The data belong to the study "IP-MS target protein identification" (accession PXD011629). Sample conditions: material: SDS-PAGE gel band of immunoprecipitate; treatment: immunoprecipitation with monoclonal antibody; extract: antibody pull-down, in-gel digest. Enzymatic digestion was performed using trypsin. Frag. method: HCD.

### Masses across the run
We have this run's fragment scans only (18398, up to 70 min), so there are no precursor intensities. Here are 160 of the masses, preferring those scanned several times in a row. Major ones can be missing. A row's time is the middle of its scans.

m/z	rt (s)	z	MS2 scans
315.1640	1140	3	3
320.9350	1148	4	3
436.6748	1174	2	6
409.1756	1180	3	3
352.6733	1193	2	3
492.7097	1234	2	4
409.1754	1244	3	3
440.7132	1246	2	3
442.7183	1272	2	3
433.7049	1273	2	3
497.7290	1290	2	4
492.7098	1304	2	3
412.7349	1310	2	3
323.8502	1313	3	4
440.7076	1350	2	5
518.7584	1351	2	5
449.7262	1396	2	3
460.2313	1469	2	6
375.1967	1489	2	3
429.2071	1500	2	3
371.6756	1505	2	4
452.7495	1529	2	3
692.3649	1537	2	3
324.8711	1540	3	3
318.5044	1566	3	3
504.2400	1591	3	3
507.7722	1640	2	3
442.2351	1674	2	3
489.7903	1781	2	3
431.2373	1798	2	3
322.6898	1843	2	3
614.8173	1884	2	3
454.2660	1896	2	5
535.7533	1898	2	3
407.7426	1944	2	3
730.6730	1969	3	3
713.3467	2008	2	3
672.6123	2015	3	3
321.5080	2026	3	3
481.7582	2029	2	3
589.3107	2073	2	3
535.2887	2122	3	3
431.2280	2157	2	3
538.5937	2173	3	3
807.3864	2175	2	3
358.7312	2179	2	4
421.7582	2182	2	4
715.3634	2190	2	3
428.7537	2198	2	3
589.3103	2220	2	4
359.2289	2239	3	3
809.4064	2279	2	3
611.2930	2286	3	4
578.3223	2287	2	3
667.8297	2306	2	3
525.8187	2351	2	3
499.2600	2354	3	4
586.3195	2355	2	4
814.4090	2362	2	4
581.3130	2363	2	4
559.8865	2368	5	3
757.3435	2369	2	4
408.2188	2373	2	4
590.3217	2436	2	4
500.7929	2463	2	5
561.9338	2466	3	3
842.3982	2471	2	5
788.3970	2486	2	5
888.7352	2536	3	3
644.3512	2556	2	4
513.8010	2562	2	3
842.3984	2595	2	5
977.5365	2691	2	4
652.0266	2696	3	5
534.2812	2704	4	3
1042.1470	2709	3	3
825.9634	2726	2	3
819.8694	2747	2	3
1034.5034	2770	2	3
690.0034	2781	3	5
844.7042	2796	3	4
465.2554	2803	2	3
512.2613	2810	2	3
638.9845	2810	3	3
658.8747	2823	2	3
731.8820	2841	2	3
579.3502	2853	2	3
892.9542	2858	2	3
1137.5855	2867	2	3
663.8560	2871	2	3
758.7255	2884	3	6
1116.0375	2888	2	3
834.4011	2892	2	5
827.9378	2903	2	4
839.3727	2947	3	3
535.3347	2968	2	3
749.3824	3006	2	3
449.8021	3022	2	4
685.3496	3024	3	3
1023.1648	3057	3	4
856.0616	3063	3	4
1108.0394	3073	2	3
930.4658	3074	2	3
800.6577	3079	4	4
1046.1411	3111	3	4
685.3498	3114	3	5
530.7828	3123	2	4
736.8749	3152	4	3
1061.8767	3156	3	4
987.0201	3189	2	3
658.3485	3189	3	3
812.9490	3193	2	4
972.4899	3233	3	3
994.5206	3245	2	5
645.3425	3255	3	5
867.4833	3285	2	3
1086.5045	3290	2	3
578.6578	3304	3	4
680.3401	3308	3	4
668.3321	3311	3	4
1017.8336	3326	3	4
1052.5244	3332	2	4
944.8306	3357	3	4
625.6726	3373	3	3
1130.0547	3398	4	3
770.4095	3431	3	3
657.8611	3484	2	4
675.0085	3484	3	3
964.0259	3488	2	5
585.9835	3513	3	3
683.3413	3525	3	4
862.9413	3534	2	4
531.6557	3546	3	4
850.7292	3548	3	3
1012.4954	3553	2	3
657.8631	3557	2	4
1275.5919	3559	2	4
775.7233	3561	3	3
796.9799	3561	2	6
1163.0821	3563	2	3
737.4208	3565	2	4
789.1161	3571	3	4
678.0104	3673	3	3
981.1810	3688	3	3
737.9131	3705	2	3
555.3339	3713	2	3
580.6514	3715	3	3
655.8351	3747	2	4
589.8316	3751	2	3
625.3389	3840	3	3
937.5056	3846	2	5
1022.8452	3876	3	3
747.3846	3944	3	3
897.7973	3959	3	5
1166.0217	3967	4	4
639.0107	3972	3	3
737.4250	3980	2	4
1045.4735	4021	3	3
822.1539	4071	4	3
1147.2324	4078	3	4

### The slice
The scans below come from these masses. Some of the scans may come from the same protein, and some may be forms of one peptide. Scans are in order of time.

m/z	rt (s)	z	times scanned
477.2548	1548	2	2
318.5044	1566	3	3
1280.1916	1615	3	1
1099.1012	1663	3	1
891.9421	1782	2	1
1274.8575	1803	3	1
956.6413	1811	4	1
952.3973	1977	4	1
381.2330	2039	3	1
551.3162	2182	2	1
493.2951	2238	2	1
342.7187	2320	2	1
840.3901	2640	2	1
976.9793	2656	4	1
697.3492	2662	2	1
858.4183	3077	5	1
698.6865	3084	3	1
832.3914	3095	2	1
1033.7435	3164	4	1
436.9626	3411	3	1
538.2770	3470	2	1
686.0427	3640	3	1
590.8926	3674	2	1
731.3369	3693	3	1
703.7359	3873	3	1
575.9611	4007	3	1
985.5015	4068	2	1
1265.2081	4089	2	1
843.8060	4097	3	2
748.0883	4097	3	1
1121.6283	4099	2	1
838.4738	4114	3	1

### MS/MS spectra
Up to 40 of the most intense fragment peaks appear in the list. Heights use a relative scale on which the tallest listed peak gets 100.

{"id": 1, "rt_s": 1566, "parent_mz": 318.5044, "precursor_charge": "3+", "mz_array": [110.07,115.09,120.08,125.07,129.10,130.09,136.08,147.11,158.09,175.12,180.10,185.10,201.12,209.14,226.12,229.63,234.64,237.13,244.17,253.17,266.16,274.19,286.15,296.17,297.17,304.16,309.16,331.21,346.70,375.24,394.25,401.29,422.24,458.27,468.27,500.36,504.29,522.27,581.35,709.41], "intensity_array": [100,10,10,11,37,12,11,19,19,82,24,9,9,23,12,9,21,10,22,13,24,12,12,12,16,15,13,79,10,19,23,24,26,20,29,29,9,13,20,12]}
Assigned peaks: 110.07 -> imm H | 158.09 -> y1-NH3+ | 175.12 -> y1+ | 226.12 -> internal-PQ | 234.64 -> y4++ | 274.19 -> y2+ | 297.17 -> prec-CH4SO+++ | 309.16 -> b3-CH4SO+ | 331.21 -> y3+ | 346.70 -> y6-NH3++ | 422.24 -> b4-CH4SO+ | 468.27 -> y4+ | 581.35 -> y5+ | 709.41 -> y6+
Candidate: M(+15.99)PQLHGVR, firm, 99%
Source protein: ORM1-like protein 1 (ORMDL1, Q9P0S3, Homo sapiens)

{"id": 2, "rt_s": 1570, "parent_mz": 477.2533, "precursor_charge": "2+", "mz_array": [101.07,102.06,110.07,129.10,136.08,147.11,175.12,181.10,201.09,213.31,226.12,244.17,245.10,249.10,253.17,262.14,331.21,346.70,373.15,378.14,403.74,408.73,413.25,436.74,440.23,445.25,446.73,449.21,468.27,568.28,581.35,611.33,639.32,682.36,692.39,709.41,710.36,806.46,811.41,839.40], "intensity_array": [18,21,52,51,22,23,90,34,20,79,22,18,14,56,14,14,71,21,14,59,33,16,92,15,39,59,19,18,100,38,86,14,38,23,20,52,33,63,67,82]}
Same neutral mass as scan 1, in a different charge state and at about the same time. Recurring here: scan 1's y1+, y3+, y4+, y5+ and y6+.
Assigned peaks: 101.07 -> imm Q | 110.07 -> imm H | 175.12 -> y1+ | 181.10 -> b2-CH4SO+ | 245.10 -> b2+ | 331.21 -> y3+ | 346.70 -> y6-NH3++ | 373.15 -> b3+ | 403.74 -> y7++ | 445.25 -> prec-CH4SO++ | 468.27 -> y4+ | 581.35 -> y5+ | 692.39 -> y6-NH3+ | 709.41 -> y6+ | 806.46 -> y7+
Candidate: M(+15.99)PQLHGVR, firm, 99%
Source protein: ORM1-like protein 1 (ORMDL1, Q9P0S3, Homo sapiens)

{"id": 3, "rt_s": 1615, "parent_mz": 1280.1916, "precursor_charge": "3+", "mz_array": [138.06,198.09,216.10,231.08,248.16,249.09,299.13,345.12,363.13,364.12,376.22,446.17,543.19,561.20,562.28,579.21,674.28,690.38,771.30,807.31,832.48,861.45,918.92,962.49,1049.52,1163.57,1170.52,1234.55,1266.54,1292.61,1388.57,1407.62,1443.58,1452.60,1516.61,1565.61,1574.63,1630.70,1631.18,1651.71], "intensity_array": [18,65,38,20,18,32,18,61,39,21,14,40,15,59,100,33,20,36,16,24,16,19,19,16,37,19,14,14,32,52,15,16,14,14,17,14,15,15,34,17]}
Assigned peaks: 198.09 -> b3-H2O+ | 216.10 -> b3+ | 231.08 -> internal-TM(+15.99)-H2O | 248.16 -> y2+ | 249.09 -> internal-TM(+15.99) | 299.13 -> b4-CH4SO+ | 345.12 -> b4-H2O+ | 363.13 -> b4+ | 364.12 -> internal-M(+15.99)TD | 376.22 -> y3+ | 446.17 -> b5-H2O+ | 561.20 -> b6-H2O+ | 562.28 -> y5+ | 579.21 -> b6+ | 674.28 -> b7-H2O+ | 690.38 -> y6+ | 807.31 -> b8+ | 861.45 -> y8+ | 918.92 -> y17++ | 962.49 -> y9+ | 1049.52 -> y10+ | 1163.57 -> y11+ | 1292.61 -> y12+ | 1407.62 -> y13+ | 1443.58 -> y26-NH3++ | 1565.61 -> y28-NH3++ | 1630.70 -> y29++ | 1651.71 -> y15+
Candidate: GGTM(+15.99)TDLDEQEDESM(+15.99)ETTGKDEDENSTGNKGEQTK, good, 90%
Source protein: SWI/SNF complex subunit SMARCC2 (SMARCC2, Q8TAQ2, Homo sapiens)

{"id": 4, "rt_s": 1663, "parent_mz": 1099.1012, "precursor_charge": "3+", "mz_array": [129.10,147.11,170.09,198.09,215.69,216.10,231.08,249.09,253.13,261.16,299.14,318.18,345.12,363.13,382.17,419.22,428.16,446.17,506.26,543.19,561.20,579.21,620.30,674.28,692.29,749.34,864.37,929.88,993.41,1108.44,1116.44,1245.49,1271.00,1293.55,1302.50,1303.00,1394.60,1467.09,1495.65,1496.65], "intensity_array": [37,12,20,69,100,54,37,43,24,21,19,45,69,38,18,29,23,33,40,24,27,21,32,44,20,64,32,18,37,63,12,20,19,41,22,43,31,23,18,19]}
Against scan 3, the neutral mass is about 543.27 Da lighter. Recurring here: scan 3's b3+, b4+ and b6+. Shifted by that mass: that scan's y6+ to 147.11 (y1+ here), y8+ to 318.18 (y3+ here), y9+ to 419.22 (y4+ here), y10+ to 506.26 (y5+ here), y11+ to 620.30 (y6+ here).
Assigned peaks: 129.10 -> y1-H2O+ | 147.11 -> y1+ | 198.09 -> b3-H2O+ | 216.10 -> b3+ | 231.08 -> internal-TM(+15.99)-H2O | 249.09 -> internal-TM(+15.99) | 261.16 -> y2+ | 299.14 -> b4-CH4SO+ | 318.18 -> y3+ | 345.12 -> b4-H2O+ | 363.13 -> b4+ | 419.22 -> y4+ | 446.17 -> b5-H2O+ | 506.26 -> y5+ | 561.20 -> b6-H2O+ | 579.21 -> b6+ | 620.30 -> y6+ | 674.28 -> b7-H2O+ | 692.29 -> b7+ | 749.34 -> y7+ | 864.37 -> y8+ | 929.88 -> y17++ | 993.41 -> y9+ | 1108.44 -> y10+ | 1116.44 -> y20++ | 1293.55 -> y12+ | 1302.50 -> y23++ | 1303.00 -> y23++ isotope | 1394.60 -> y13+ | 1467.09 -> y26++ | 1495.65 -> y14+ | 1496.65 -> y14+ isotope
Candidate: GGTM(+15.99)TDLDEQEDESM(+15.99)ETTGKDEDENSTGNK, firm, 99%
Source protein: SWI/SNF complex subunit SMARCC2 (SMARCC2, Q8TAQ2, Homo sapiens)

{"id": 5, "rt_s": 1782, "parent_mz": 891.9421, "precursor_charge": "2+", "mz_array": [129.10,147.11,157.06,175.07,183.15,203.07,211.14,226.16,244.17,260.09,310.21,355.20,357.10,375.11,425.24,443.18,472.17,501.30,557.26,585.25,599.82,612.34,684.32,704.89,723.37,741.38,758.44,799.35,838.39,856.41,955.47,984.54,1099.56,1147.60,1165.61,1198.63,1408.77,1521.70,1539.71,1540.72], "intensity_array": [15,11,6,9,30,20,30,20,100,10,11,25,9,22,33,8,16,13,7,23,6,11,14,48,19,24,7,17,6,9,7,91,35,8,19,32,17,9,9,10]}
Assigned peaks: 129.10 -> y1-H2O+ | 147.11 -> y1+ | 175.07 -> a2+ | 183.15 -> internal-PI-CO | 203.07 -> b2+ | 211.14 -> internal-PI | 226.16 -> y2-H2O+ | 244.17 -> y2+ | 260.09 -> b3+ | 310.21 -> internal-PIV | 355.20 -> y3-H2O+ | 357.10 -> b4-H2O+ | 375.11 -> b4+ | 425.24 -> internal-DPIV | 472.17 -> b5+ | 501.30 -> y4+ | 557.26 -> a6+ | 585.25 -> b6+ | 599.82 -> y10++ | 612.34 -> y5-H2O+ | 684.32 -> b7+ | 704.89 -> y12++ | 741.38 -> internal-PEKEKE | 758.44 -> y6+ | 799.35 -> b8+ | 984.54 -> y8+ | 1099.56 -> y9+ | 1198.63 -> y10+ | 1408.77 -> y12+ | 1521.70 -> b14-H2O+ | 1539.71 -> b14+ | 1540.72 -> b14+ isotope
Candidate: SDGDPIVDPEKEKEPK, firm, 99%
Source protein: SWI/SNF complex subunit SMARCC2 (SMARCC2, Q8TAQ2, Homo sapiens)

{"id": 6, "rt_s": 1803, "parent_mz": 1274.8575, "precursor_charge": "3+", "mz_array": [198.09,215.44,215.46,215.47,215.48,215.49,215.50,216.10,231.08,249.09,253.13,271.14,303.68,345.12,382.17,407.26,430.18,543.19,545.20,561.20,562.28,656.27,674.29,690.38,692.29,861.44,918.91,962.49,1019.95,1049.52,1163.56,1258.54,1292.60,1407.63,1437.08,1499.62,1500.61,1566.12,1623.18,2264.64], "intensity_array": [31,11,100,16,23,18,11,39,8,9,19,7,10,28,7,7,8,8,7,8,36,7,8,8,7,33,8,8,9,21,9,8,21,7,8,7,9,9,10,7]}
Against scan 3, the neutral mass is about 16.00 Da lighter. Recurring here: scan 3's y6+, y8+, y9+, y10+, y11+, y12+, y13+ and y17++.
Assigned peaks: 198.09 -> b3-H2O+ | 216.10 -> b3+ | 231.08 -> internal-TM(+15.99)-H2O | 249.09 -> internal-TM(+15.99) | 345.12 -> b4-H2O+ | 561.20 -> b6-H2O+ | 562.28 -> y5+ | 674.29 -> b7-H2O+ | 690.38 -> y6+ | 692.29 -> b7+ | 861.44 -> y8+ | 918.91 -> y17++ | 962.49 -> y9+ | 1019.95 -> y19++ | 1049.52 -> y10+ | 1163.56 -> y11+ | 1292.60 -> y12+ | 1407.63 -> y13+ | 1499.62 -> y27-H2O++ | 1566.12 -> y28++
Candidate: GGTM(+15.99)TDLDEQEDESMETTGKDEDENSTGNKGEQTK, good, 90%
Source protein: SWI/SNF complex subunit SMARCC2 (SMARCC2, Q8TAQ2, Homo sapiens)

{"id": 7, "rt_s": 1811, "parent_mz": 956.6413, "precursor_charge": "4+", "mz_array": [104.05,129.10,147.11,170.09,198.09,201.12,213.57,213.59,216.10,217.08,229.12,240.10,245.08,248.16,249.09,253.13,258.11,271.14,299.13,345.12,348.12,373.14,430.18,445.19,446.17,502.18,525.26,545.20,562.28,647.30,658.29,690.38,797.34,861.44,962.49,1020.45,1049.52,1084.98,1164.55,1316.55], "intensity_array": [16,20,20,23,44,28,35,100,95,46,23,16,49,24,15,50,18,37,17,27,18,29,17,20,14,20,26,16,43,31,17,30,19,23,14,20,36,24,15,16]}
Against scan 6, this peptide measures about 0.99 Da heavier. Shared peaks include scan 6's b3+, y5+, y6+, y8+, y9+ and y10+. Shifted by that mass, divided by the ion's charge: scan 6's y11+ to 1164.55, y19++ to 1020.45.
Assigned peaks: 104.05 -> imm M | 129.10 -> y1-H2O+ | 147.11 -> y1+ | 198.09 -> b3-H2O+ | 201.12 -> internal-DL-CO | 216.10 -> b3+ | 217.08 -> internal-TD | 229.12 -> internal-DL | 240.10 -> internal-EQ-H2O | 245.08 -> internal-DE | 248.16 -> y2+ | 258.11 -> internal-EQ | 348.12 -> internal-MTD | 373.14 -> internal-DEQ | 430.18 -> b5-H2O+ | 445.19 -> internal-TDLD | 502.18 -> internal-DEQE | 525.26 -> y10++ | 545.20 -> b6-H2O+ | 562.28 -> y5+ | 647.30 -> y12++ | 658.29 -> b7-H2O+ | 690.38 -> y6+ | 861.44 -> y8+ | 962.49 -> y9+ | 1020.45 -> y19++ | 1049.52 -> y10+ | 1084.98 -> y20++ | 1164.55 -> y11+
Candidate: GGTMTDLDEQEDESM(+15.99)ETTGKDEDEN(+0.98)STGNKGEQTK, good, 85%
Source protein: SWI/SNF complex subunit SMARCC2 (SMARCC2, Q8TAQ2, Homo sapiens)

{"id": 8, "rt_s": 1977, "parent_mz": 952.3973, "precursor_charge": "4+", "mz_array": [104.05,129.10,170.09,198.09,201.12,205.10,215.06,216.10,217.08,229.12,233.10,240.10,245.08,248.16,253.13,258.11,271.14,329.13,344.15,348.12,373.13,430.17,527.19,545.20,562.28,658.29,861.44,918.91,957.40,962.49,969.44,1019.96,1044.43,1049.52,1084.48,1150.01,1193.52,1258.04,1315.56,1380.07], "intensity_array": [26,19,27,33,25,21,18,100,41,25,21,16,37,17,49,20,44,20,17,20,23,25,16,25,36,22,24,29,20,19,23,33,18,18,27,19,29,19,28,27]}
Relative to scan 6, the neutral mass is about 15.99 Da lighter. The peaks in common include that scan's b3+, y5+, y8+, y9+, y10+, y17++ and y19++.
Assigned peaks: 104.05 -> imm M | 129.10 -> y1-H2O+ | 198.09 -> b3-H2O+ | 201.12 -> internal-DL-CO | 205.10 -> internal-TM-CO | 216.10 -> b3+ | 217.08 -> internal-TD | 229.12 -> internal-DL | 233.10 -> internal-TM | 240.10 -> internal-EQ-H2O | 245.08 -> internal-DE | 248.16 -> y2+ | 258.11 -> internal-EQ | 329.13 -> b4-H2O+ | 344.15 -> internal-DLD | 348.12 -> internal-MTD | 373.13 -> internal-DEQ | 430.17 -> b5-H2O+ | 545.20 -> b6-H2O+ | 562.28 -> y5+ | 658.29 -> b7-H2O+ | 861.44 -> y8+ | 918.91 -> y17++ | 962.49 -> y9+ | 969.44 -> y18++ | 1019.96 -> y19++ | 1044.43 -> y28+++ | 1049.52 -> y10+ | 1084.48 -> y20++ | 1150.01 -> y21++ | 1193.52 -> y22++ | 1258.04 -> y23++ | 1315.56 -> y24++ | 1380.07 -> y25++
Candidate: GGTMTDLDEQEDESMETTGKDEDENSTGNKGEQTK, firm, 99%
Source protein: SWI/SNF complex subunit SMARCC2 (SMARCC2, Q8TAQ2, Homo sapiens)

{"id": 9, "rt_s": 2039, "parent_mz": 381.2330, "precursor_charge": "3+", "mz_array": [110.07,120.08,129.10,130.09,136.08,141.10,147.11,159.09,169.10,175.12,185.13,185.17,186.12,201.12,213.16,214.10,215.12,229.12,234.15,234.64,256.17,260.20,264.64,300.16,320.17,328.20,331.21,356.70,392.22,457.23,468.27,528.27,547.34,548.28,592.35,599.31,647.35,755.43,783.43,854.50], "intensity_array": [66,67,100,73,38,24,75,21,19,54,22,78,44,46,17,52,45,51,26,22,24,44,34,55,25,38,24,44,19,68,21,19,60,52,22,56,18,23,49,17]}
Assigned peaks: 110.07 -> imm H | 129.10 -> y1-H2O+ | 130.09 -> y1-NH3+ | 136.08 -> imm Y | 147.11 -> y1+ | 185.13 -> internal-AL | 185.17 -> internal-VL-CO | 213.16 -> internal-VL | 229.12 -> b3++ | 256.17 -> internal-AAL | 260.20 -> y2+ | 264.64 -> b4++ | 300.16 -> b5++ | 320.17 -> b2+ | 356.70 -> b6++ | 392.22 -> b7++ | 457.23 -> b3+ | 528.27 -> b4+ | 599.31 -> b5+ | 755.43 -> a7+ | 783.43 -> b7+
Candidate: RYHAALAVLK, firm, 99%
Source protein: Peroxisomal membrane protein 4 (PXMP4, Q9Y6I8, Homo sapiens)

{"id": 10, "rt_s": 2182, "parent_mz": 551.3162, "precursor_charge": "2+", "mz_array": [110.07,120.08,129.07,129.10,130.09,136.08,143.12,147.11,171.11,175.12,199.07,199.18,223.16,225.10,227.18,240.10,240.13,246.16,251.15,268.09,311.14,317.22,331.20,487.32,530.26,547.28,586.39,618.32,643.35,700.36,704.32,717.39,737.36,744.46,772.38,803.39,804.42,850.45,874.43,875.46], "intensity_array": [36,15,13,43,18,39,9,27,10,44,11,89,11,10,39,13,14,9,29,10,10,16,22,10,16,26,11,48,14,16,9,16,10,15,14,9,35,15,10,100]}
Assigned peaks: 129.07 -> internal-AG | 143.12 -> internal-VA-CO | 171.11 -> internal-VA | 175.12 -> y1+ | 199.18 -> a2+ | 227.18 -> b2+ | 530.26 -> y5-NH3+ | 547.28 -> y5+ | 618.32 -> y6+ | 700.36 -> y7-NH3+ | 717.39 -> y7+ | 804.42 -> y8+ | 875.46 -> y9+
Candidate: LIASVAGSVER, firm, 99%
Source protein: Exosome complex component RRP4 (EXOSC2, Q13868, Homo sapiens)

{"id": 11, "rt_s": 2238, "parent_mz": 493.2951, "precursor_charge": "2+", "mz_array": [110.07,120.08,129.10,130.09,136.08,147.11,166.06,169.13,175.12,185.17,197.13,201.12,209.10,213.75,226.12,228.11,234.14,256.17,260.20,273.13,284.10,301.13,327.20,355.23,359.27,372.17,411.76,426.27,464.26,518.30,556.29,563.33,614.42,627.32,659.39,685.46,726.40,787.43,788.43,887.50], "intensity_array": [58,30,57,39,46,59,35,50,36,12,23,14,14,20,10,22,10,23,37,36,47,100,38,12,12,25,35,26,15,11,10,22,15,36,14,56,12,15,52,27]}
Against scan 9, this peptide measures about 156.10 Da lighter. Shared peaks include scan 9's y1+ and y2+. Moved by the same mass: scan 9's b3+ to 301.13 (b2+ here), b4+ to 372.17 (b3+ here), b7+ to 627.32 (b6+ here).
Assigned peaks: 110.07 -> imm H | 129.10 -> y1-H2O+ | 130.09 -> y1-NH3+ | 136.08 -> imm Y | 147.11 -> y1+ | 209.10 -> internal-HA | 256.17 -> internal-AAL | 260.20 -> y2+ | 273.13 -> a2+ | 301.13 -> b2+ | 327.20 -> internal-AALA | 355.23 -> internal-ALAV | 359.27 -> y3+ | 372.17 -> b3+ | 411.76 -> y8++ | 556.29 -> b5+ | 614.42 -> y6+ | 627.32 -> b6+ | 685.46 -> y7+ | 726.40 -> b7+
Candidate: YHAALAVLK, firm, 99%
Source protein: Peroxisomal membrane protein 4 (PXMP4, Q9Y6I8, Homo sapiens)

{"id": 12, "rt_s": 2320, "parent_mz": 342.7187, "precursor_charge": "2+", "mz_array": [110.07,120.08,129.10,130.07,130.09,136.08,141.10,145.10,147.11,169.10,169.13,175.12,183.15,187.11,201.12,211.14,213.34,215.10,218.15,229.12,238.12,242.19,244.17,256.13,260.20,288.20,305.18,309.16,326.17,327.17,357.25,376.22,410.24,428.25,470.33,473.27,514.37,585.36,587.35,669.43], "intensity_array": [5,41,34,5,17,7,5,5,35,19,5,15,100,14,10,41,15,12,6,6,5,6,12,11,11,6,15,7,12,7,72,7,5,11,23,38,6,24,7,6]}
Assigned peaks: nothing assigned
Candidate: no reliable match

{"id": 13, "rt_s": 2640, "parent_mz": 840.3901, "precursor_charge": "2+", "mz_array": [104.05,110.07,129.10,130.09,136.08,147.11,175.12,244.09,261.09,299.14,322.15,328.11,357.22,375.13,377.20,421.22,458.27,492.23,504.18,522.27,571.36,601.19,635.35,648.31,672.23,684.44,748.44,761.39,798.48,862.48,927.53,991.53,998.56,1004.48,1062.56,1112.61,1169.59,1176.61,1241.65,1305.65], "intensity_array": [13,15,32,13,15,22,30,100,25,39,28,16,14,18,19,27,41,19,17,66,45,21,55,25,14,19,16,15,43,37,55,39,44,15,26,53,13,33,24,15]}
Assigned peaks: 104.05 -> imm M | 175.12 -> y1+ | 244.09 -> b3+ | 261.09 -> internal-ME | 322.15 -> y2+ | 357.22 -> y3-CH4SO+ | 375.13 -> b4+ | 421.22 -> y3+ | 458.27 -> y4-CH4SO+ | 504.18 -> b5+ | 522.27 -> y4+ | 571.36 -> y5-CH4SO+ | 601.19 -> b6-NH3+ | 635.35 -> y5+ | 672.23 -> b7-NH3+ | 684.44 -> y6-CH4SO+ | 748.44 -> y6+ | 798.48 -> y7-CH4SO+ | 862.48 -> y7+ | 927.53 -> y8-CH4SO+ | 991.53 -> y8+ | 998.56 -> y9-CH4SO+ | 1062.56 -> y9+ | 1112.61 -> y10-CH4SO+ | 1176.61 -> y10+ | 1241.65 -> y11-CH4SO+ | 1305.65 -> y11+
Candidate: AGDMENAENILTVM(+15.99)R, firm, 99%
Source protein: Leucine-rich PPR motif-containing protein, mitochondrial (LRPPRC, P42704, Homo sapiens)

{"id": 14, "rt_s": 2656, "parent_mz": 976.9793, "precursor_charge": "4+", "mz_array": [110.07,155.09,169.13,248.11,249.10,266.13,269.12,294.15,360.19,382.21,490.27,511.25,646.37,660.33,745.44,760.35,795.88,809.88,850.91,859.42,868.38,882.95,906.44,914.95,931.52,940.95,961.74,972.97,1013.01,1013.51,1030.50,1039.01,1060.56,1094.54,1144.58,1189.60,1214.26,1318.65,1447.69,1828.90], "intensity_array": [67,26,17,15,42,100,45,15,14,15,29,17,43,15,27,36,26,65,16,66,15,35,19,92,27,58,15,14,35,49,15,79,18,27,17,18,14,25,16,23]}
Assigned peaks: 110.07 -> imm H | 248.11 -> b2-H2O+ | 249.10 -> b2-NH3+ | 266.13 -> b2+ | 269.12 -> internal-PGN | 294.15 -> y2+ | 360.19 -> internal-VYP | 382.21 -> internal-PGNL | 490.27 -> y4+ | 511.25 -> internal-PGNLE | 646.37 -> y5+ | 745.44 -> y6+ | 760.35 -> b14++ | 809.88 -> b15++ | 850.91 -> b16-NH3++ | 859.42 -> b16++ | 868.38 -> b8+ | 882.95 -> y15-CH4SO++ | 906.44 -> y15-NH3++ | 914.95 -> y15++ | 931.52 -> y7+ | 940.95 -> b17++ | 1013.01 -> y17++ | 1013.51 -> y17++ isotope | 1030.50 -> b19-NH3++ | 1039.01 -> b19++ | 1060.56 -> y8+ | 1094.54 -> y18++ | 1189.60 -> y9+ | 1318.65 -> y10+ | 1447.69 -> y11+ | 1828.90 -> y15+
Candidate: HQGTVTEDKNNASHVVYPVPGNLEEEEWVRPVM(+15.99)K, good, 90%
Source protein: SWI/SNF complex subunit SMARCC2 (SMARCC2, Q8TAQ2, Homo sapiens)

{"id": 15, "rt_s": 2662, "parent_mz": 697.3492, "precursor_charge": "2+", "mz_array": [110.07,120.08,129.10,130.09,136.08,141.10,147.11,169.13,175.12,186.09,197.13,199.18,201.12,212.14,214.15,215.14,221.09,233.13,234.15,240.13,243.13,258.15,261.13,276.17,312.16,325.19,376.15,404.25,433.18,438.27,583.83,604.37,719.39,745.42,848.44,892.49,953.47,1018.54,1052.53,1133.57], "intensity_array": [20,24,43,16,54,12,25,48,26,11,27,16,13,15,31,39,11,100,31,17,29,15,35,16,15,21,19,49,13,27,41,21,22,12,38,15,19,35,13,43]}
Assigned peaks: 129.10 -> y1-H2O+ | 130.09 -> y1-NH3+ | 147.11 -> y1+ | 197.13 -> b2-CH4SO+ | 201.12 -> internal-SI | 215.14 -> internal-LE-CO | 233.13 -> a2+ | 234.15 -> y2+ | 240.13 -> internal-SIG-H2O | 243.13 -> internal-LE | 258.15 -> internal-SIG | 261.13 -> b2+ | 312.16 -> b3-CH4SO+ | 376.15 -> b3+ | 404.25 -> y4+ | 433.18 -> b4+ | 604.37 -> y6+ | 719.39 -> y7+ | 848.44 -> y8+ | 1018.54 -> y10+ | 1133.57 -> y11+
Candidate: M(+15.99)LN(+0.98)GLEDSIGLSK, firm, 99%
Source protein: Leucine-rich PPR motif-containing protein, mitochondrial (LRPPRC, P42704, Homo sapiens)

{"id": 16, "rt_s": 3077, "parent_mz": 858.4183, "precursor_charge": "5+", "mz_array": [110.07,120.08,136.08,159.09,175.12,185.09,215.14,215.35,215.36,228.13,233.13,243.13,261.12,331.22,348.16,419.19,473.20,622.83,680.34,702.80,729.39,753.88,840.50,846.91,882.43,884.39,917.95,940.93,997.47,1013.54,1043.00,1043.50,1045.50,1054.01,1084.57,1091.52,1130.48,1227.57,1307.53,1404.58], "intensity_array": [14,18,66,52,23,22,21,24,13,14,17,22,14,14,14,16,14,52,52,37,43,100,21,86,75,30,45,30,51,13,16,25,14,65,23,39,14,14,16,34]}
Assigned peaks: 110.07 -> imm H | 120.08 -> imm F | 136.08 -> imm Y | 159.09 -> imm W | 175.12 -> y1+ | 185.09 -> internal-PS | 215.14 -> internal-IE-CO | 243.13 -> internal-IE | 331.22 -> y2+ | 348.16 -> internal-PSY | 419.19 -> internal-PSYA | 622.83 -> y10++ | 680.34 -> y11++ | 753.88 -> y12++ | 846.91 -> y13++ | 882.43 -> y14++ | 884.39 -> b15++ | 917.95 -> y15++ | 940.93 -> b16++ | 997.47 -> b17++ | 1043.00 -> y17++ | 1043.50 -> y17++ isotope | 1045.50 -> b18-NH3++ | 1054.01 -> b18++ | 1091.52 -> y18++
Candidate: NPDLHEDNVTEQTHHIIIPSYAAWFDYNSVHAIERR, good, 90%
Source protein: SWI/SNF complex subunit SMARCC2 (SMARCC2, Q8TAQ2, Homo sapiens)

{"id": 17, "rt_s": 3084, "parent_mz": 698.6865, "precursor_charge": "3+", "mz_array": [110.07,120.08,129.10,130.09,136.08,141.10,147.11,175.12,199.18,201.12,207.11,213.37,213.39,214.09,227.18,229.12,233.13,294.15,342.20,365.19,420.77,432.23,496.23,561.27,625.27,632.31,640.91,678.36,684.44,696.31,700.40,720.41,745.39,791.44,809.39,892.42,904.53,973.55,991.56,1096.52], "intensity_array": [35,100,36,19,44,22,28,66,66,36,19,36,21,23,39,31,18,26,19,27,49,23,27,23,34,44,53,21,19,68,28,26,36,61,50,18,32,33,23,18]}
Assigned peaks: 110.07 -> imm H | 120.08 -> imm F | 129.10 -> y1-H2O+ | 130.09 -> y1-NH3+ | 147.11 -> y1+ | 199.18 -> a2+ | 201.12 -> internal-IS | 227.18 -> b2+ | 229.12 -> internal-VE | 294.15 -> y2+ | 342.20 -> internal-LVE | 365.19 -> y3+ | 432.23 -> y4-CH4SO+ | 496.23 -> y4+ | 561.27 -> y5-CH4SO+ | 625.27 -> y5+ | 632.31 -> y6-CH4SO+ | 696.31 -> y6+ | 720.41 -> b6+ | 745.39 -> y7-CH4SO+ | 791.44 -> b7+ | 809.39 -> y7+ | 892.42 -> y8-CH4SO+ | 904.53 -> b8+ | 973.55 -> b9-H2O+ | 991.56 -> b9+
Candidate: LLVEHQAISFM(+15.99)LAEMAM(+15.99)K, firm, 98%
Source protein: Medium-chain specific acyl-CoA dehydrogenase, mitochondrial (ACADM, P11310, Homo sapiens)

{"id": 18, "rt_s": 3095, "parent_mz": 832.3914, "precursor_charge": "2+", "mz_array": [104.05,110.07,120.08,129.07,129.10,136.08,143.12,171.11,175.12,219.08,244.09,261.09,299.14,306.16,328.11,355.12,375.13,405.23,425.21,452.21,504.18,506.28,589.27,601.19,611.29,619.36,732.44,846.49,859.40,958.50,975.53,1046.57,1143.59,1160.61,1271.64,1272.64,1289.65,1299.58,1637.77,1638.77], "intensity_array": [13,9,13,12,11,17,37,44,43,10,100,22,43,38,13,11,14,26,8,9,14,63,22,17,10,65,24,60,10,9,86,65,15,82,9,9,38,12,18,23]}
Against scan 13, the neutral mass is about 16.00 Da lighter. The peaks in common include that scan's b3+, b4+, b5+ and y1+. Moved by the same mass: that scan's y2+ to 306.16, y3+ to 405.23, y4+ to 506.28, y5+ to 619.36, y6+ to 732.44.
Assigned peaks: 104.05 -> imm M | 129.07 -> b2+ | 175.12 -> y1+ | 244.09 -> b3+ | 261.09 -> internal-ME | 306.16 -> y2+ | 375.13 -> b4+ | 405.23 -> y3+ | 504.18 -> b5+ | 506.28 -> y4+ | 601.19 -> b6-NH3+ | 619.36 -> y5+ | 732.44 -> y6+ | 846.49 -> y7+ | 958.50 -> y8-NH3+ | 975.53 -> y8+ | 1046.57 -> y9+ | 1143.59 -> y10-NH3+ | 1160.61 -> y10+ | 1271.64 -> y11-H2O+ | 1272.64 -> y11-NH3+ | 1289.65 -> y11+
Candidate: AGDMENAENILTVMR, firm, 99%
Source protein: Leucine-rich PPR motif-containing protein, mitochondrial (LRPPRC, P42704, Homo sapiens)

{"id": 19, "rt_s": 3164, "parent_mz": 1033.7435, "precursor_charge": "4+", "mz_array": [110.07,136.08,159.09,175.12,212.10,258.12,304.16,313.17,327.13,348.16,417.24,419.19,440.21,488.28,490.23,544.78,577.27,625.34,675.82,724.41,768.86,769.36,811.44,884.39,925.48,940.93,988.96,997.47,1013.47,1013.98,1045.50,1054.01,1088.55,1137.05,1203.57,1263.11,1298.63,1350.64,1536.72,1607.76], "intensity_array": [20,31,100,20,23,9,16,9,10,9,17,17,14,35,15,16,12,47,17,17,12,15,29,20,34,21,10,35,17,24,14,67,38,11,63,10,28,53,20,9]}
Relative to scan 16, the neutral mass is about 156.11 Da lighter. The peaks in common include that scan's b15++, b16++, b17++, b18++ and y1+. Shifted by that mass, divided by the ion's charge: scan 16's y10++ to 544.78 (y9++ here), y12++ to 675.82 (y11++ here), y13++ to 768.86 (y12++ here), y18++ to 1013.47 (y17++ here).
Assigned peaks: 110.07 -> imm H | 136.08 -> imm Y | 159.09 -> imm W | 175.12 -> y1+ | 212.10 -> b2+ | 258.12 -> internal-AW | 304.16 -> y2+ | 313.17 -> y5++ | 327.13 -> b3+ | 348.16 -> internal-PSY | 417.24 -> y3+ | 419.19 -> internal-PSYA | 440.21 -> b4+ | 488.28 -> y4+ | 490.23 -> internal-PSYAA | 544.78 -> y9++ | 577.27 -> b5+ | 625.34 -> y5+ | 675.82 -> y11++ | 724.41 -> y6+ | 768.86 -> y12++ | 769.36 -> y12++ isotope | 811.44 -> y7+ | 884.39 -> b15++ | 925.48 -> y8+ | 940.93 -> b16++ | 988.96 -> b17-NH3++ | 997.47 -> b17++ | 1013.47 -> y17++ | 1013.98 -> y17++ isotope | 1045.50 -> b18-NH3++ | 1054.01 -> b18++ | 1088.55 -> y9+ | 1137.05 -> b20-H2O++ | 1203.57 -> y10+ | 1263.11 -> b22++ | 1298.63 -> b23++ | 1350.64 -> y11+ | 1536.72 -> y12+ | 1607.76 -> y13+
Candidate: NPDLHEDNVTEQTHHIIIPSYAAWFDYNSVHAIER, firm, 98%
Source protein: SWI/SNF complex subunit SMARCC2 (SMARCC2, Q8TAQ2, Homo sapiens)

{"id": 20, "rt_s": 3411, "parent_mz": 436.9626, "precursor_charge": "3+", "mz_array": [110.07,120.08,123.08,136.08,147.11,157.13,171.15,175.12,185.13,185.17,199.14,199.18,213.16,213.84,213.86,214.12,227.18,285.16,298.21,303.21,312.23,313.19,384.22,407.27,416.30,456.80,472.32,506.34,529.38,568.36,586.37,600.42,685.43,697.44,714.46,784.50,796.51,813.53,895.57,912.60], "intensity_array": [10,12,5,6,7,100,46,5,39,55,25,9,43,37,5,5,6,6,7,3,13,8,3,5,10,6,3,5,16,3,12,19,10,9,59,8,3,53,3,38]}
Assigned peaks: 147.11 -> y1+ | 157.13 -> a2+ | 171.15 -> internal-VV-CO | 185.13 -> b2+ | 185.17 -> internal-LV-CO | 199.14 -> internal-VV | 199.18 -> internal-LL-CO | 213.16 -> internal-LV | 214.12 -> internal-VN | 227.18 -> internal-LL | 285.16 -> internal-VNA | 298.21 -> b3+ | 303.21 -> y2+ | 312.23 -> internal-LVV | 313.19 -> internal-VVN | 384.22 -> internal-VVNA | 407.27 -> y7++ | 416.30 -> y3+ | 456.80 -> y8++ | 506.34 -> y9++ | 529.38 -> y4+ | 600.42 -> y5+ | 697.44 -> y6-NH3+ | 714.46 -> y6+ | 796.51 -> y7-NH3+ | 813.53 -> y7+ | 895.57 -> y8-NH3+ | 912.60 -> y8+
Candidate: ALLVVVNALLRK, firm, 99%
Source protein: Peroxisomal membrane protein 4 (PXMP4, Q9Y6I8, Homo sapiens)

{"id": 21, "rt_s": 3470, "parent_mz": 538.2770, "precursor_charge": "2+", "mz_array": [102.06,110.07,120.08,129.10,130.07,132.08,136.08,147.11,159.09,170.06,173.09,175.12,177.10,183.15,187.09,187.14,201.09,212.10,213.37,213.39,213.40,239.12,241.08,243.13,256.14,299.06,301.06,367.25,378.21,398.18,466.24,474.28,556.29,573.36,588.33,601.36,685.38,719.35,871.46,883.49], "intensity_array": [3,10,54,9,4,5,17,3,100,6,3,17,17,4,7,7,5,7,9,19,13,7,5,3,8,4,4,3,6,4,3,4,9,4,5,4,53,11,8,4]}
Assigned peaks: 120.08 -> imm F | 159.09 -> imm W | 175.12 -> y1+ | 177.10 -> a2+ | 187.09 -> b2-H2O+ | 212.10 -> internal-PN | 398.18 -> internal-WPN | 474.28 -> y3+ | 588.33 -> y4+ | 685.38 -> y5+ | 871.46 -> y6+
Candidate: GFWPNWLR, firm, 99%
Source protein: Kidney mitochondrial carrier protein 1 (SLC25A30, Q5SVS4, Homo sapiens) (or a close relative)

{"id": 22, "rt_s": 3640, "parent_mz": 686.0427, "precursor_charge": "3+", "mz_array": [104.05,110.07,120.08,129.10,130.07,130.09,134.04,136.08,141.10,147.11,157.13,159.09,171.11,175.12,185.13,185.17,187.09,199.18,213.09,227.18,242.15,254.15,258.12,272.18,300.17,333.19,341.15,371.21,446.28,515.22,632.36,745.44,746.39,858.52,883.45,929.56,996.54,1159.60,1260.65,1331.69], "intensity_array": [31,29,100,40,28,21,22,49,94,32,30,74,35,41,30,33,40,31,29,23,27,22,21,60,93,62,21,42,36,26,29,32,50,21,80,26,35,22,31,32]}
Assigned peaks: 110.07 -> imm H | 136.08 -> imm Y | 157.13 -> internal-AI-CO | 159.09 -> imm W | 175.12 -> y1+ | 185.13 -> internal-AI | 199.18 -> internal-IL-CO | 227.18 -> internal-IL | 242.15 -> internal-LQ | 258.12 -> internal-WA | 272.18 -> a2+ | 300.17 -> b2+ | 371.21 -> b3+ | 746.39 -> y6+ | 883.45 -> y7+ | 996.54 -> y8+ | 1159.60 -> y9+ | 1260.65 -> y10+ | 1331.69 -> y11+
Candidate: LWAILQATYIHSWNLAR, firm, 99%
Source protein: Peroxisomal membrane protein 4 (PXMP4, Q9Y6I8, Homo sapiens)

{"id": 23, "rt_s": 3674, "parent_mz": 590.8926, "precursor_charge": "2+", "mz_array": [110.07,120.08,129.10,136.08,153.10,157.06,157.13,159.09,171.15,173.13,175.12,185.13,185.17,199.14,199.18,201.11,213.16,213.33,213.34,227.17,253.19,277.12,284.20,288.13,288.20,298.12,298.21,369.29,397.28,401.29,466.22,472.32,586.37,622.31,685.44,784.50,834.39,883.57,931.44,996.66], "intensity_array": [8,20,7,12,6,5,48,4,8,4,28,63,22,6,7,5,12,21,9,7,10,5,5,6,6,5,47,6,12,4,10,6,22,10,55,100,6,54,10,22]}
Relative to scan 20, the neutral mass is about 128.10 Da lighter. Recurring here: scan 20's b2+ and b3+. Shifted by that mass: scan 20's y2+ to 175.12 (y1+ here), y3+ to 288.20 (y2+ here), y4+ to 401.29 (y3+ here), y5+ to 472.32 (y4+ here), y6+ to 586.37 (y5+ here).
Assigned peaks: 157.13 -> a2+ | 171.15 -> internal-VV-CO | 175.12 -> y1+ | 185.13 -> b2+ | 185.17 -> internal-LV-CO | 199.14 -> internal-VV | 199.18 -> internal-LL-CO | 213.16 -> internal-LV | 227.17 -> internal-LL | 288.20 -> y2+ | 298.21 -> b3+ | 369.29 -> a4+ | 397.28 -> b4+ | 401.29 -> y3+ | 472.32 -> y4+ | 586.37 -> y5+ | 685.44 -> y6+ | 784.50 -> y7+ | 883.57 -> y8+ | 996.66 -> y9+
Candidate: ALLVVVNALLR, firm, 99%
Source protein: Peroxisomal membrane protein 4 (PXMP4, Q9Y6I8, Homo sapiens)

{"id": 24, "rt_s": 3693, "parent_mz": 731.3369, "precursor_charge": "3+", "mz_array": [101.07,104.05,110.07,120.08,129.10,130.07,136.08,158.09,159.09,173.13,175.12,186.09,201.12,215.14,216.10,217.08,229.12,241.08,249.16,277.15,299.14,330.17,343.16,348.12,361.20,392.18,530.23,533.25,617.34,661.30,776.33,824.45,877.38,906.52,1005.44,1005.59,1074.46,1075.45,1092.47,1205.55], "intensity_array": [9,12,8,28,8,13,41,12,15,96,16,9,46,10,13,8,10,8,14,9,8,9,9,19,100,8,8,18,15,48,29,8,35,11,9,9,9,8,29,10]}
Assigned peaks: 101.07 -> imm Q | 104.05 -> imm M | 136.08 -> imm Y | 158.09 -> y1-NH3+ | 159.09 -> imm W | 173.13 -> a2+ | 175.12 -> y1+ | 186.09 -> internal-GAG | 201.12 -> b2+ | 216.10 -> internal-SQ | 217.08 -> internal-TD | 229.12 -> internal-DL | 249.16 -> internal-LY-CO | 277.15 -> internal-LY | 330.17 -> internal-TDL | 348.12 -> internal-MTD | 361.20 -> y2+ | 392.18 -> internal-DLY | 530.23 -> b5-H2O+ | 533.25 -> y4+ | 661.30 -> y6+ | 776.33 -> y7+ | 877.38 -> y8+ | 1005.44 -> y9+ | 1074.46 -> y10-H2O+ | 1075.45 -> y10-NH3+ | 1092.47 -> y10+ | 1205.55 -> y11+
Candidate: SIMTDLYYLSQTDGAGDWR, firm, 99%
Source protein: Alpha-(1,6)-fucosyltransferase (FUT8, Q9BYC5, Homo sapiens)

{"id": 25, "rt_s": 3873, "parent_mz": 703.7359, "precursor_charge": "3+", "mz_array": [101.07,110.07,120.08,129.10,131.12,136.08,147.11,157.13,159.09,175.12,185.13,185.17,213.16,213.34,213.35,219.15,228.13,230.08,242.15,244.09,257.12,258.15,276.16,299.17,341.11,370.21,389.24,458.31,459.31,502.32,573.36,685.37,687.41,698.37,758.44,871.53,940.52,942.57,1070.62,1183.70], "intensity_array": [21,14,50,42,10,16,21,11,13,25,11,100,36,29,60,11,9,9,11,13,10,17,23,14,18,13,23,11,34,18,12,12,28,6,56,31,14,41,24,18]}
Assigned peaks: 101.07 -> imm Q | 129.10 -> y1-H2O+ | 147.11 -> y1+ | 157.13 -> internal-AL-CO | 185.13 -> internal-AL | 185.17 -> a2+ | 213.16 -> b2+ | 228.13 -> internal-NL | 230.08 -> internal-DN | 242.15 -> internal-LQ | 244.09 -> internal-QD | 257.12 -> internal-ANA | 258.15 -> y2-H2O+ | 276.16 -> y2+ | 299.17 -> internal-LAN | 370.21 -> internal-ALAN | 389.24 -> y3+ | 502.32 -> y4+ | 573.36 -> y5+ | 687.41 -> y6+ | 758.44 -> y7+ | 871.53 -> y8+ | 940.52 -> y17-NH3++ | 942.57 -> y9+ | 1070.62 -> y10+ | 1183.70 -> y11+
Candidate: VLQDNLDKLQALANALLEK, firm, 99%
Source protein: Mitochondrial inner membrane m-AAA protease component paraplegin (SPG7, Q9UQ90, Homo sapiens)

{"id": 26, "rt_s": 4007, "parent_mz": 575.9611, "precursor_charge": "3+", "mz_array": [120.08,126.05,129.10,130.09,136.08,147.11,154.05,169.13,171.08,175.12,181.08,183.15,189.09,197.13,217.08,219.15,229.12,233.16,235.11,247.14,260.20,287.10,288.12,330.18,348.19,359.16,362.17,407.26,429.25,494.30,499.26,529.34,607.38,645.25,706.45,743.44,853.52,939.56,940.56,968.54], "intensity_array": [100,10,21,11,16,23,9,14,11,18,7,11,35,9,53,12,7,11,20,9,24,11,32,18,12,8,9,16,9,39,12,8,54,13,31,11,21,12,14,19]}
Assigned peaks: 120.08 -> imm F | 129.10 -> y1-H2O+ | 130.09 -> y1-NH3+ | 147.11 -> y1+ | 189.09 -> a2+ | 217.08 -> b2+ | 219.15 -> internal-FV-CO | 229.12 -> internal-LD | 235.11 -> internal-SF | 247.14 -> internal-FV | 260.20 -> y2+ | 287.10 -> internal-N(+0.98)GN | 288.12 -> b3+ | 330.18 -> internal-LSF-H2O | 348.19 -> internal-LSF | 359.16 -> b4+ | 362.17 -> internal-DFV | 407.26 -> y3+ | 494.30 -> y4+ | 607.38 -> y5+ | 645.25 -> b7+ | 706.45 -> y6+ | 853.52 -> y7+ | 968.54 -> y8+
Candidate: SEAAN(+0.98)GNLDFVLSFLK, fair, 75%; alternatively SEAANGN(+0.98)LDFVLSFLK, speculative, 20%
Same sequence; the site is what is uncertain.
Source protein: Leucine-rich PPR motif-containing protein, mitochondrial (LRPPRC, P42704, Homo sapiens)

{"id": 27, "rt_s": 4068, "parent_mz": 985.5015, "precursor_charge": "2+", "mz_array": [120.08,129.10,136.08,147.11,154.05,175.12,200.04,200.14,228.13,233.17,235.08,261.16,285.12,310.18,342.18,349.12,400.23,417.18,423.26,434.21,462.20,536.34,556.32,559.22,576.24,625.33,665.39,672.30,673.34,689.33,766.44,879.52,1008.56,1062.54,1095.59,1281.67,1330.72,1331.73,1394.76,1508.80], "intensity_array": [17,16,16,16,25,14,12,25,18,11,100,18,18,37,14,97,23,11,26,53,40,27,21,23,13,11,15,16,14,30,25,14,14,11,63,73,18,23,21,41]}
Assigned peaks: 129.10 -> y1-H2O+ | 136.08 -> imm Y | 147.11 -> y1+ | 200.14 -> internal-NI-CO | 228.13 -> internal-NI | 235.08 -> b2+ | 285.12 -> b3-CH4SO+ | 310.18 -> y2+ | 342.18 -> internal-NIN | 349.12 -> b3+ | 423.26 -> y3+ | 434.21 -> a4+ | 462.20 -> b4+ | 536.34 -> y4+ | 559.22 -> b5-NH3+ | 576.24 -> b5+ | 625.33 -> b6-CH4SO+ | 665.39 -> y5+ | 672.30 -> b6-NH3+ | 689.33 -> b6+ | 766.44 -> y6+ | 879.52 -> y7+ | 1008.56 -> y8+ | 1095.59 -> y9+ | 1281.67 -> y10+ | 1394.76 -> y11+ | 1508.80 -> y12+
Candidate: SM(+15.99)NINLWSEITELLYK, firm, 99%
Source protein: Leucine-rich PPR motif-containing protein, mitochondrial (LRPPRC, P42704, Homo sapiens)

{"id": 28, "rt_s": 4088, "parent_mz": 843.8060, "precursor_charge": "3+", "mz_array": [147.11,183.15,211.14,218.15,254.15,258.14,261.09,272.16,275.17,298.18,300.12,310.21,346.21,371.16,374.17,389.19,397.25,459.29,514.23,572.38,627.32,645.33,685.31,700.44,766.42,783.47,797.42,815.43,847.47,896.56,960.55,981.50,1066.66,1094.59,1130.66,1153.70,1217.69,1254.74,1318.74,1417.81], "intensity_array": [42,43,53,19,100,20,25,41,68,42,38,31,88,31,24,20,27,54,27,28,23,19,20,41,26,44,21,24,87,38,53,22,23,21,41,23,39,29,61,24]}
Assigned peaks: 147.11 -> y1+ | 183.15 -> internal-PI-CO | 211.14 -> internal-PI | 218.15 -> y2+ | 254.15 -> b3-H2O+ | 258.14 -> y3-NH3+ | 261.09 -> internal-ME | 272.16 -> b3+ | 275.17 -> y3+ | 298.18 -> internal-ISP | 310.21 -> internal-PIV | 346.21 -> y4+ | 374.17 -> internal-LME | 389.19 -> internal-IM(+15.99)Q | 397.25 -> internal-SPIV | 459.29 -> y5+ | 514.23 -> b5-H2O+ | 572.38 -> y6+ | 627.32 -> b6-H2O+ | 645.33 -> b6+ | 700.44 -> y7+ | 783.47 -> y8-CH4SO+ | 797.42 -> b8-H2O+ | 815.43 -> b8+ | 847.47 -> y8+ | 896.56 -> y9-CH4SO+ | 960.55 -> y9+ | 981.50 -> b10-H2O+ | 1066.66 -> y11-CH4SO+ | 1094.59 -> b11-H2O+ | 1130.66 -> y11+ | 1153.70 -> y12-CH4SO+ | 1217.69 -> y12+ | 1254.74 -> y13-CH4SO+ | 1318.74 -> y13+ | 1417.81 -> y14+
Candidate: GTLMELGISPIVTSGLIM(+15.99)QLLAGAK, firm, 99%
Source protein: Protein transport protein Sec61 subunit alpha isoform 1 (SEC61A1, P61619, Homo sapiens) (or a close relative)

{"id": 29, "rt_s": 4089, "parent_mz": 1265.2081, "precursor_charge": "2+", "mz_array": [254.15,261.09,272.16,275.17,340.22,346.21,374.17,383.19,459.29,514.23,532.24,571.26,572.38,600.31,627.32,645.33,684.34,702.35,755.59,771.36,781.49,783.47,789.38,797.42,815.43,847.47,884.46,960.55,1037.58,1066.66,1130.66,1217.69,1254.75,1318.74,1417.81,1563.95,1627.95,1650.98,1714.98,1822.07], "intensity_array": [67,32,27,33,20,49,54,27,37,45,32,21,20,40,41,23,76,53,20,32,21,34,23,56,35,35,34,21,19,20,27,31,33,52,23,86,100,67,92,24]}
The same neutral mass as scan 28, in a different charge state and at about the same time. The peaks in common include scan 28's y5+, y6+, y8+, y9+, y11+, y12+, y13+ and y14+.
Assigned peaks: 254.15 -> b3-H2O+ | 261.09 -> internal-ME | 272.16 -> b3+ | 275.17 -> y3+ | 346.21 -> y4+ | 374.17 -> internal-LME | 459.29 -> y5+ | 514.23 -> b5-H2O+ | 532.24 -> b5+ | 572.38 -> y6+ | 627.32 -> b6-H2O+ | 645.33 -> b6+ | 684.34 -> b7-H2O+ | 702.35 -> b7+ | 783.47 -> y8-CH4SO+ | 797.42 -> b8-H2O+ | 815.43 -> b8+ | 847.47 -> y8+ | 884.46 -> b9-H2O+ | 960.55 -> y9+ | 1066.66 -> y11-CH4SO+ | 1130.66 -> y11+ | 1217.69 -> y12+ | 1254.75 -> y13-CH4SO+ | 1318.74 -> y13+ | 1417.81 -> y14+ | 1563.95 -> y16-CH4SO+ | 1627.95 -> y16+ | 1650.98 -> y17-CH4SO+ | 1714.98 -> y17+
Candidate: GTLMELGISPIVTSGLIM(+15.99)QLLAGAK, firm, 99%
Source protein: Protein transport protein Sec61 subunit alpha isoform 1 (SEC61A1, P61619, Homo sapiens) (or a close relative)

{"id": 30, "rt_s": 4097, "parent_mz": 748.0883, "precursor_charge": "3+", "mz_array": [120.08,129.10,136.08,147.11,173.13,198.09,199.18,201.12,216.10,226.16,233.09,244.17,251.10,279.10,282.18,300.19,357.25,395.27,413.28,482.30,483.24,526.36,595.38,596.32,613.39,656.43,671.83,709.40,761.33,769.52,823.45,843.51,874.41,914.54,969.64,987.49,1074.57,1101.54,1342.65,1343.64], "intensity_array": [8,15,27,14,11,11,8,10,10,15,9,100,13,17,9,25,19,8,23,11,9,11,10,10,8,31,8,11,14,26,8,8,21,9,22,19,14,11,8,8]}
Assigned peaks: 120.08 -> imm F | 129.10 -> y1-H2O+ | 136.08 -> imm Y | 147.11 -> y1+ | 173.13 -> internal-SL-CO | 198.09 -> internal-NT-H2O | 201.12 -> internal-SL | 216.10 -> internal-NT | 226.16 -> y2-H2O+ | 244.17 -> y2+ | 251.10 -> a2+ | 279.10 -> b2+ | 282.18 -> internal-LSV-H2O | 300.19 -> internal-LSV | 357.25 -> y3+ | 413.28 -> internal-LLSV | 483.24 -> internal-PTHF | 596.32 -> internal-PTHFI | 656.43 -> y6+ | 671.83 -> b12-H2O++ | 709.40 -> internal-PTHFIL | 761.33 -> b6+ | 769.52 -> y7+ | 874.41 -> b7+ | 969.64 -> y9+ | 987.49 -> b8+ | 1101.54 -> b9+ | 1342.65 -> b12-H2O+ | 1343.64 -> b12-H2O+ isotope
Candidate: YDPTHFILNTASLLSVLIPK, firm, 99%
Source protein: ORM1-like protein 1 (ORMDL1, Q9P0S3, Homo sapiens)

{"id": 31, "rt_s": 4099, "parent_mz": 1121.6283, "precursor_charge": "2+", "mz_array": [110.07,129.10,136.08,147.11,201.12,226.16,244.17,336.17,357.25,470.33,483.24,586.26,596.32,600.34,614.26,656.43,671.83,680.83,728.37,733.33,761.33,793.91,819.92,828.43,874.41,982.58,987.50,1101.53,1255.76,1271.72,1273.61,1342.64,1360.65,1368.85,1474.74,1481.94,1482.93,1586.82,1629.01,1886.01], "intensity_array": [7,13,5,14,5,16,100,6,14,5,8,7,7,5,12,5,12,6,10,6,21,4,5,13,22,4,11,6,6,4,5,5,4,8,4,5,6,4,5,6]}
The same neutral mass as scan 30, at another charge and at about the same time. The peaks in common include that scan's b6+, b7+, b8+, b9+, y1+, y2+, y3+ and y6+.
Assigned peaks: 110.07 -> imm H | 129.10 -> y1-H2O+ | 136.08 -> imm Y | 147.11 -> y1+ | 201.12 -> internal-SL | 226.16 -> y2-H2O+ | 244.17 -> y2+ | 336.17 -> internal-PTH | 357.25 -> y3+ | 470.33 -> y4+ | 483.24 -> internal-PTHF | 586.26 -> a5+ | 596.32 -> internal-PTHFI | 614.26 -> b5+ | 656.43 -> y6+ | 671.83 -> b12-H2O++ | 680.83 -> b12++ | 728.37 -> b13-H2O++ | 733.33 -> a6+ | 761.33 -> b6+ | 793.91 -> b14++ | 828.43 -> b15-H2O++ | 874.41 -> b7+ | 982.58 -> y18++ | 987.50 -> b8+ | 1101.53 -> b9+ | 1255.76 -> y12+ | 1273.61 -> b11+ | 1342.64 -> b12-H2O+ | 1360.65 -> b12+ | 1368.85 -> y13+ | 1481.94 -> y14+ | 1482.93 -> y14+ isotope | 1586.82 -> b14+ | 1629.01 -> y15+ | 1886.01 -> b17+
Candidate: YDPTHFILNTASLLSVLIPK, firm, 99%
Source protein: ORM1-like protein 1 (ORMDL1, Q9P0S3, Homo sapiens)

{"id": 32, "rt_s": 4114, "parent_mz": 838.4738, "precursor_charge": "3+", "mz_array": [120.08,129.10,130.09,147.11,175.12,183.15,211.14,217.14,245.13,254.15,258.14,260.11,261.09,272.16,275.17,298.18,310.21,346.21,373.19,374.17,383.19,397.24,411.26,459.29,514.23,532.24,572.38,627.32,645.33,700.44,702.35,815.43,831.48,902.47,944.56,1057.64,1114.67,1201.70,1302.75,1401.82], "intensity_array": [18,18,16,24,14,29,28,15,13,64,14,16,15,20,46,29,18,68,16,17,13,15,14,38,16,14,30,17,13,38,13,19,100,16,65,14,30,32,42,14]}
Compared with scan 28, the neutral mass is about 16.00 Da lighter. Shared peaks include scan 28's b6+, b8+, y1+, y3+, y4+, y5+, y6+ and y7+. Moved by the same mass: scan 28's y8+ to 831.48, y9+ to 944.56, y11+ to 1114.67, y12+ to 1201.70, y13+ to 1302.75.
Assigned peaks: 129.10 -> y1-H2O+ | 130.09 -> y1-NH3+ | 147.11 -> y1+ | 183.15 -> internal-PI-CO | 211.14 -> internal-PI | 217.14 -> internal-LM-CO | 245.13 -> internal-LM | 254.15 -> b3-H2O+ | 258.14 -> y3-NH3+ | 260.11 -> internal-MQ | 261.09 -> internal-ME | 272.16 -> b3+ | 275.17 -> y3+ | 298.18 -> internal-ISP | 310.21 -> internal-PIV | 346.21 -> y4+ | 373.19 -> internal-IMQ | 374.17 -> internal-LME | 397.24 -> internal-SPIV | 411.26 -> internal-ISPI | 459.29 -> y5+ | 514.23 -> b5-H2O+ | 532.24 -> b5+ | 572.38 -> y6+ | 627.32 -> b6-H2O+ | 645.33 -> b6+ | 700.44 -> y7+ | 702.35 -> b7+ | 815.43 -> b8+ | 831.48 -> y8+ | 902.47 -> b9+ | 944.56 -> y9+ | 1057.64 -> y10+ | 1114.67 -> y11+ | 1201.70 -> y12+ | 1302.75 -> y13+ | 1401.82 -> y14+
Candidate: GTLMELGISPIVTSGLIMQLLAGAK, firm, 99%
Source protein: Protein transport protein Sec61 subunit alpha isoform 1 (SEC61A1, P61619, Homo sapiens) (or a close relative)

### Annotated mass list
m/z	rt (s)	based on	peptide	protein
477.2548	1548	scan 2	M(+15.99)PQLHGVR	ORMDL1
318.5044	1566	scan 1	M(+15.99)PQLHGVR	ORMDL1
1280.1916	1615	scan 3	GGTM(+15.99)TDLDEQEDESM(+15.99)ETTGKDEDENSTGNKGEQTK	SMARCC2
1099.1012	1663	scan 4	GGTM(+15.99)TDLDEQEDESM(+15.99)ETTGKDEDENSTGNK	SMARCC2
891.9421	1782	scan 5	SDGDPIVDPEKEKEPK	SMARCC2
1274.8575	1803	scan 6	GGTM(+15.99)TDLDEQEDESMETTGKDEDENSTGNKGEQTK	SMARCC2
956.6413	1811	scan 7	GGTMTDLDEQEDESM(+15.99)ETTGKDEDEN(+0.98)STGNKGEQTK	SMARCC2
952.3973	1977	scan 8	GGTMTDLDEQEDESMETTGKDEDENSTGNKGEQTK	SMARCC2
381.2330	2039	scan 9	RYHAALAVLK	PXMP4
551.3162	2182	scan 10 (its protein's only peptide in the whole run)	LIASVAGSVER	EXOSC2 (rests on one peptide)
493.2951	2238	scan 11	YHAALAVLK	PXMP4
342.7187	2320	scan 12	not assigned	-
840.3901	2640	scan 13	AGDMENAENILTVM(+15.99)R	LRPPRC
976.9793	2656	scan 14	HQGTVTEDKNNASHVVYPVPGNLEEEEWVRPVM(+15.99)K	SMARCC2
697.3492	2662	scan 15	M(+15.99)LN(+0.98)GLEDSIGLSK	LRPPRC
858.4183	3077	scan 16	NPDLHEDNVTEQTHHIIIPSYAAWFDYNSVHAIERR	SMARCC2
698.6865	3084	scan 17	LLVEHQAISFM(+15.99)LAEMAM(+15.99)K	ACADM
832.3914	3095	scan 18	AGDMENAENILTVMR	LRPPRC
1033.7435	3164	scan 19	NPDLHEDNVTEQTHHIIIPSYAAWFDYNSVHAIER	SMARCC2
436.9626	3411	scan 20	ALLVVVNALLRK	PXMP4
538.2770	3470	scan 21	GFWPNWLR	SLC25A30 (or a close relative)
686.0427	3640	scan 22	LWAILQATYIHSWNLAR	PXMP4
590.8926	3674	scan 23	ALLVVVNALLR	PXMP4
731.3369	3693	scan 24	SIMTDLYYLSQTDGAGDWR	FUT8
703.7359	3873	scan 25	VLQDNLDKLQALANALLEK	SPG7
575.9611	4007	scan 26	SEAAN(+0.98)GNLDFVLSFLK (site uncertain)	LRPPRC
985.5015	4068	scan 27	SM(+15.99)NINLWSEITELLYK	LRPPRC
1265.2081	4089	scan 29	GTLMELGISPIVTSGLIM(+15.99)QLLAGAK	SEC61A1 (or a close relative)
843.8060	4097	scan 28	GTLMELGISPIVTSGLIM(+15.99)QLLAGAK	SEC61A1 (or a close relative)
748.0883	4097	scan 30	YDPTHFILNTASLLSVLIPK	ORMDL1
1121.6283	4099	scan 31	YDPTHFILNTASLLSVLIPK	ORMDL1
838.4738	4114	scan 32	GTLMELGISPIVTSGLIMQLLAGAK	SEC61A1 (or a close relative)

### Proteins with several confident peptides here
- Scans 1, 2, 30 and 31: 2 peptides of ORM1-like protein 1 (ORMDL1, Q9P0S3, Homo sapiens). These scans cover residues 119-146 of its 153 residues.
- Scans 3, 4, 5, 6, 7, 8, 14, 16 and 19: 6 peptides of SWI/SNF complex subunit SMARCC2 (SMARCC2, Q8TAQ2, Homo sapiens). These scans cover residues 163-196, 374-444 and 813-828 of its 1214 residues.
- Scans 9, 11, 20, 22 and 23: 5 peptides of Peroxisomal membrane protein 4 (PXMP4, Q9Y6I8, Homo sapiens). These scans cover residues 9-20, 22-31 and 64-80 of its 212 residues.
- Scans 13, 15, 18, 26 and 27: 4 peptides of Leucine-rich PPR motif-containing protein, mitochondrial (LRPPRC, P42704, Homo sapiens). These scans cover residues 245-259, 514-529, 551-566 and 1164-1176 of its 1394 residues.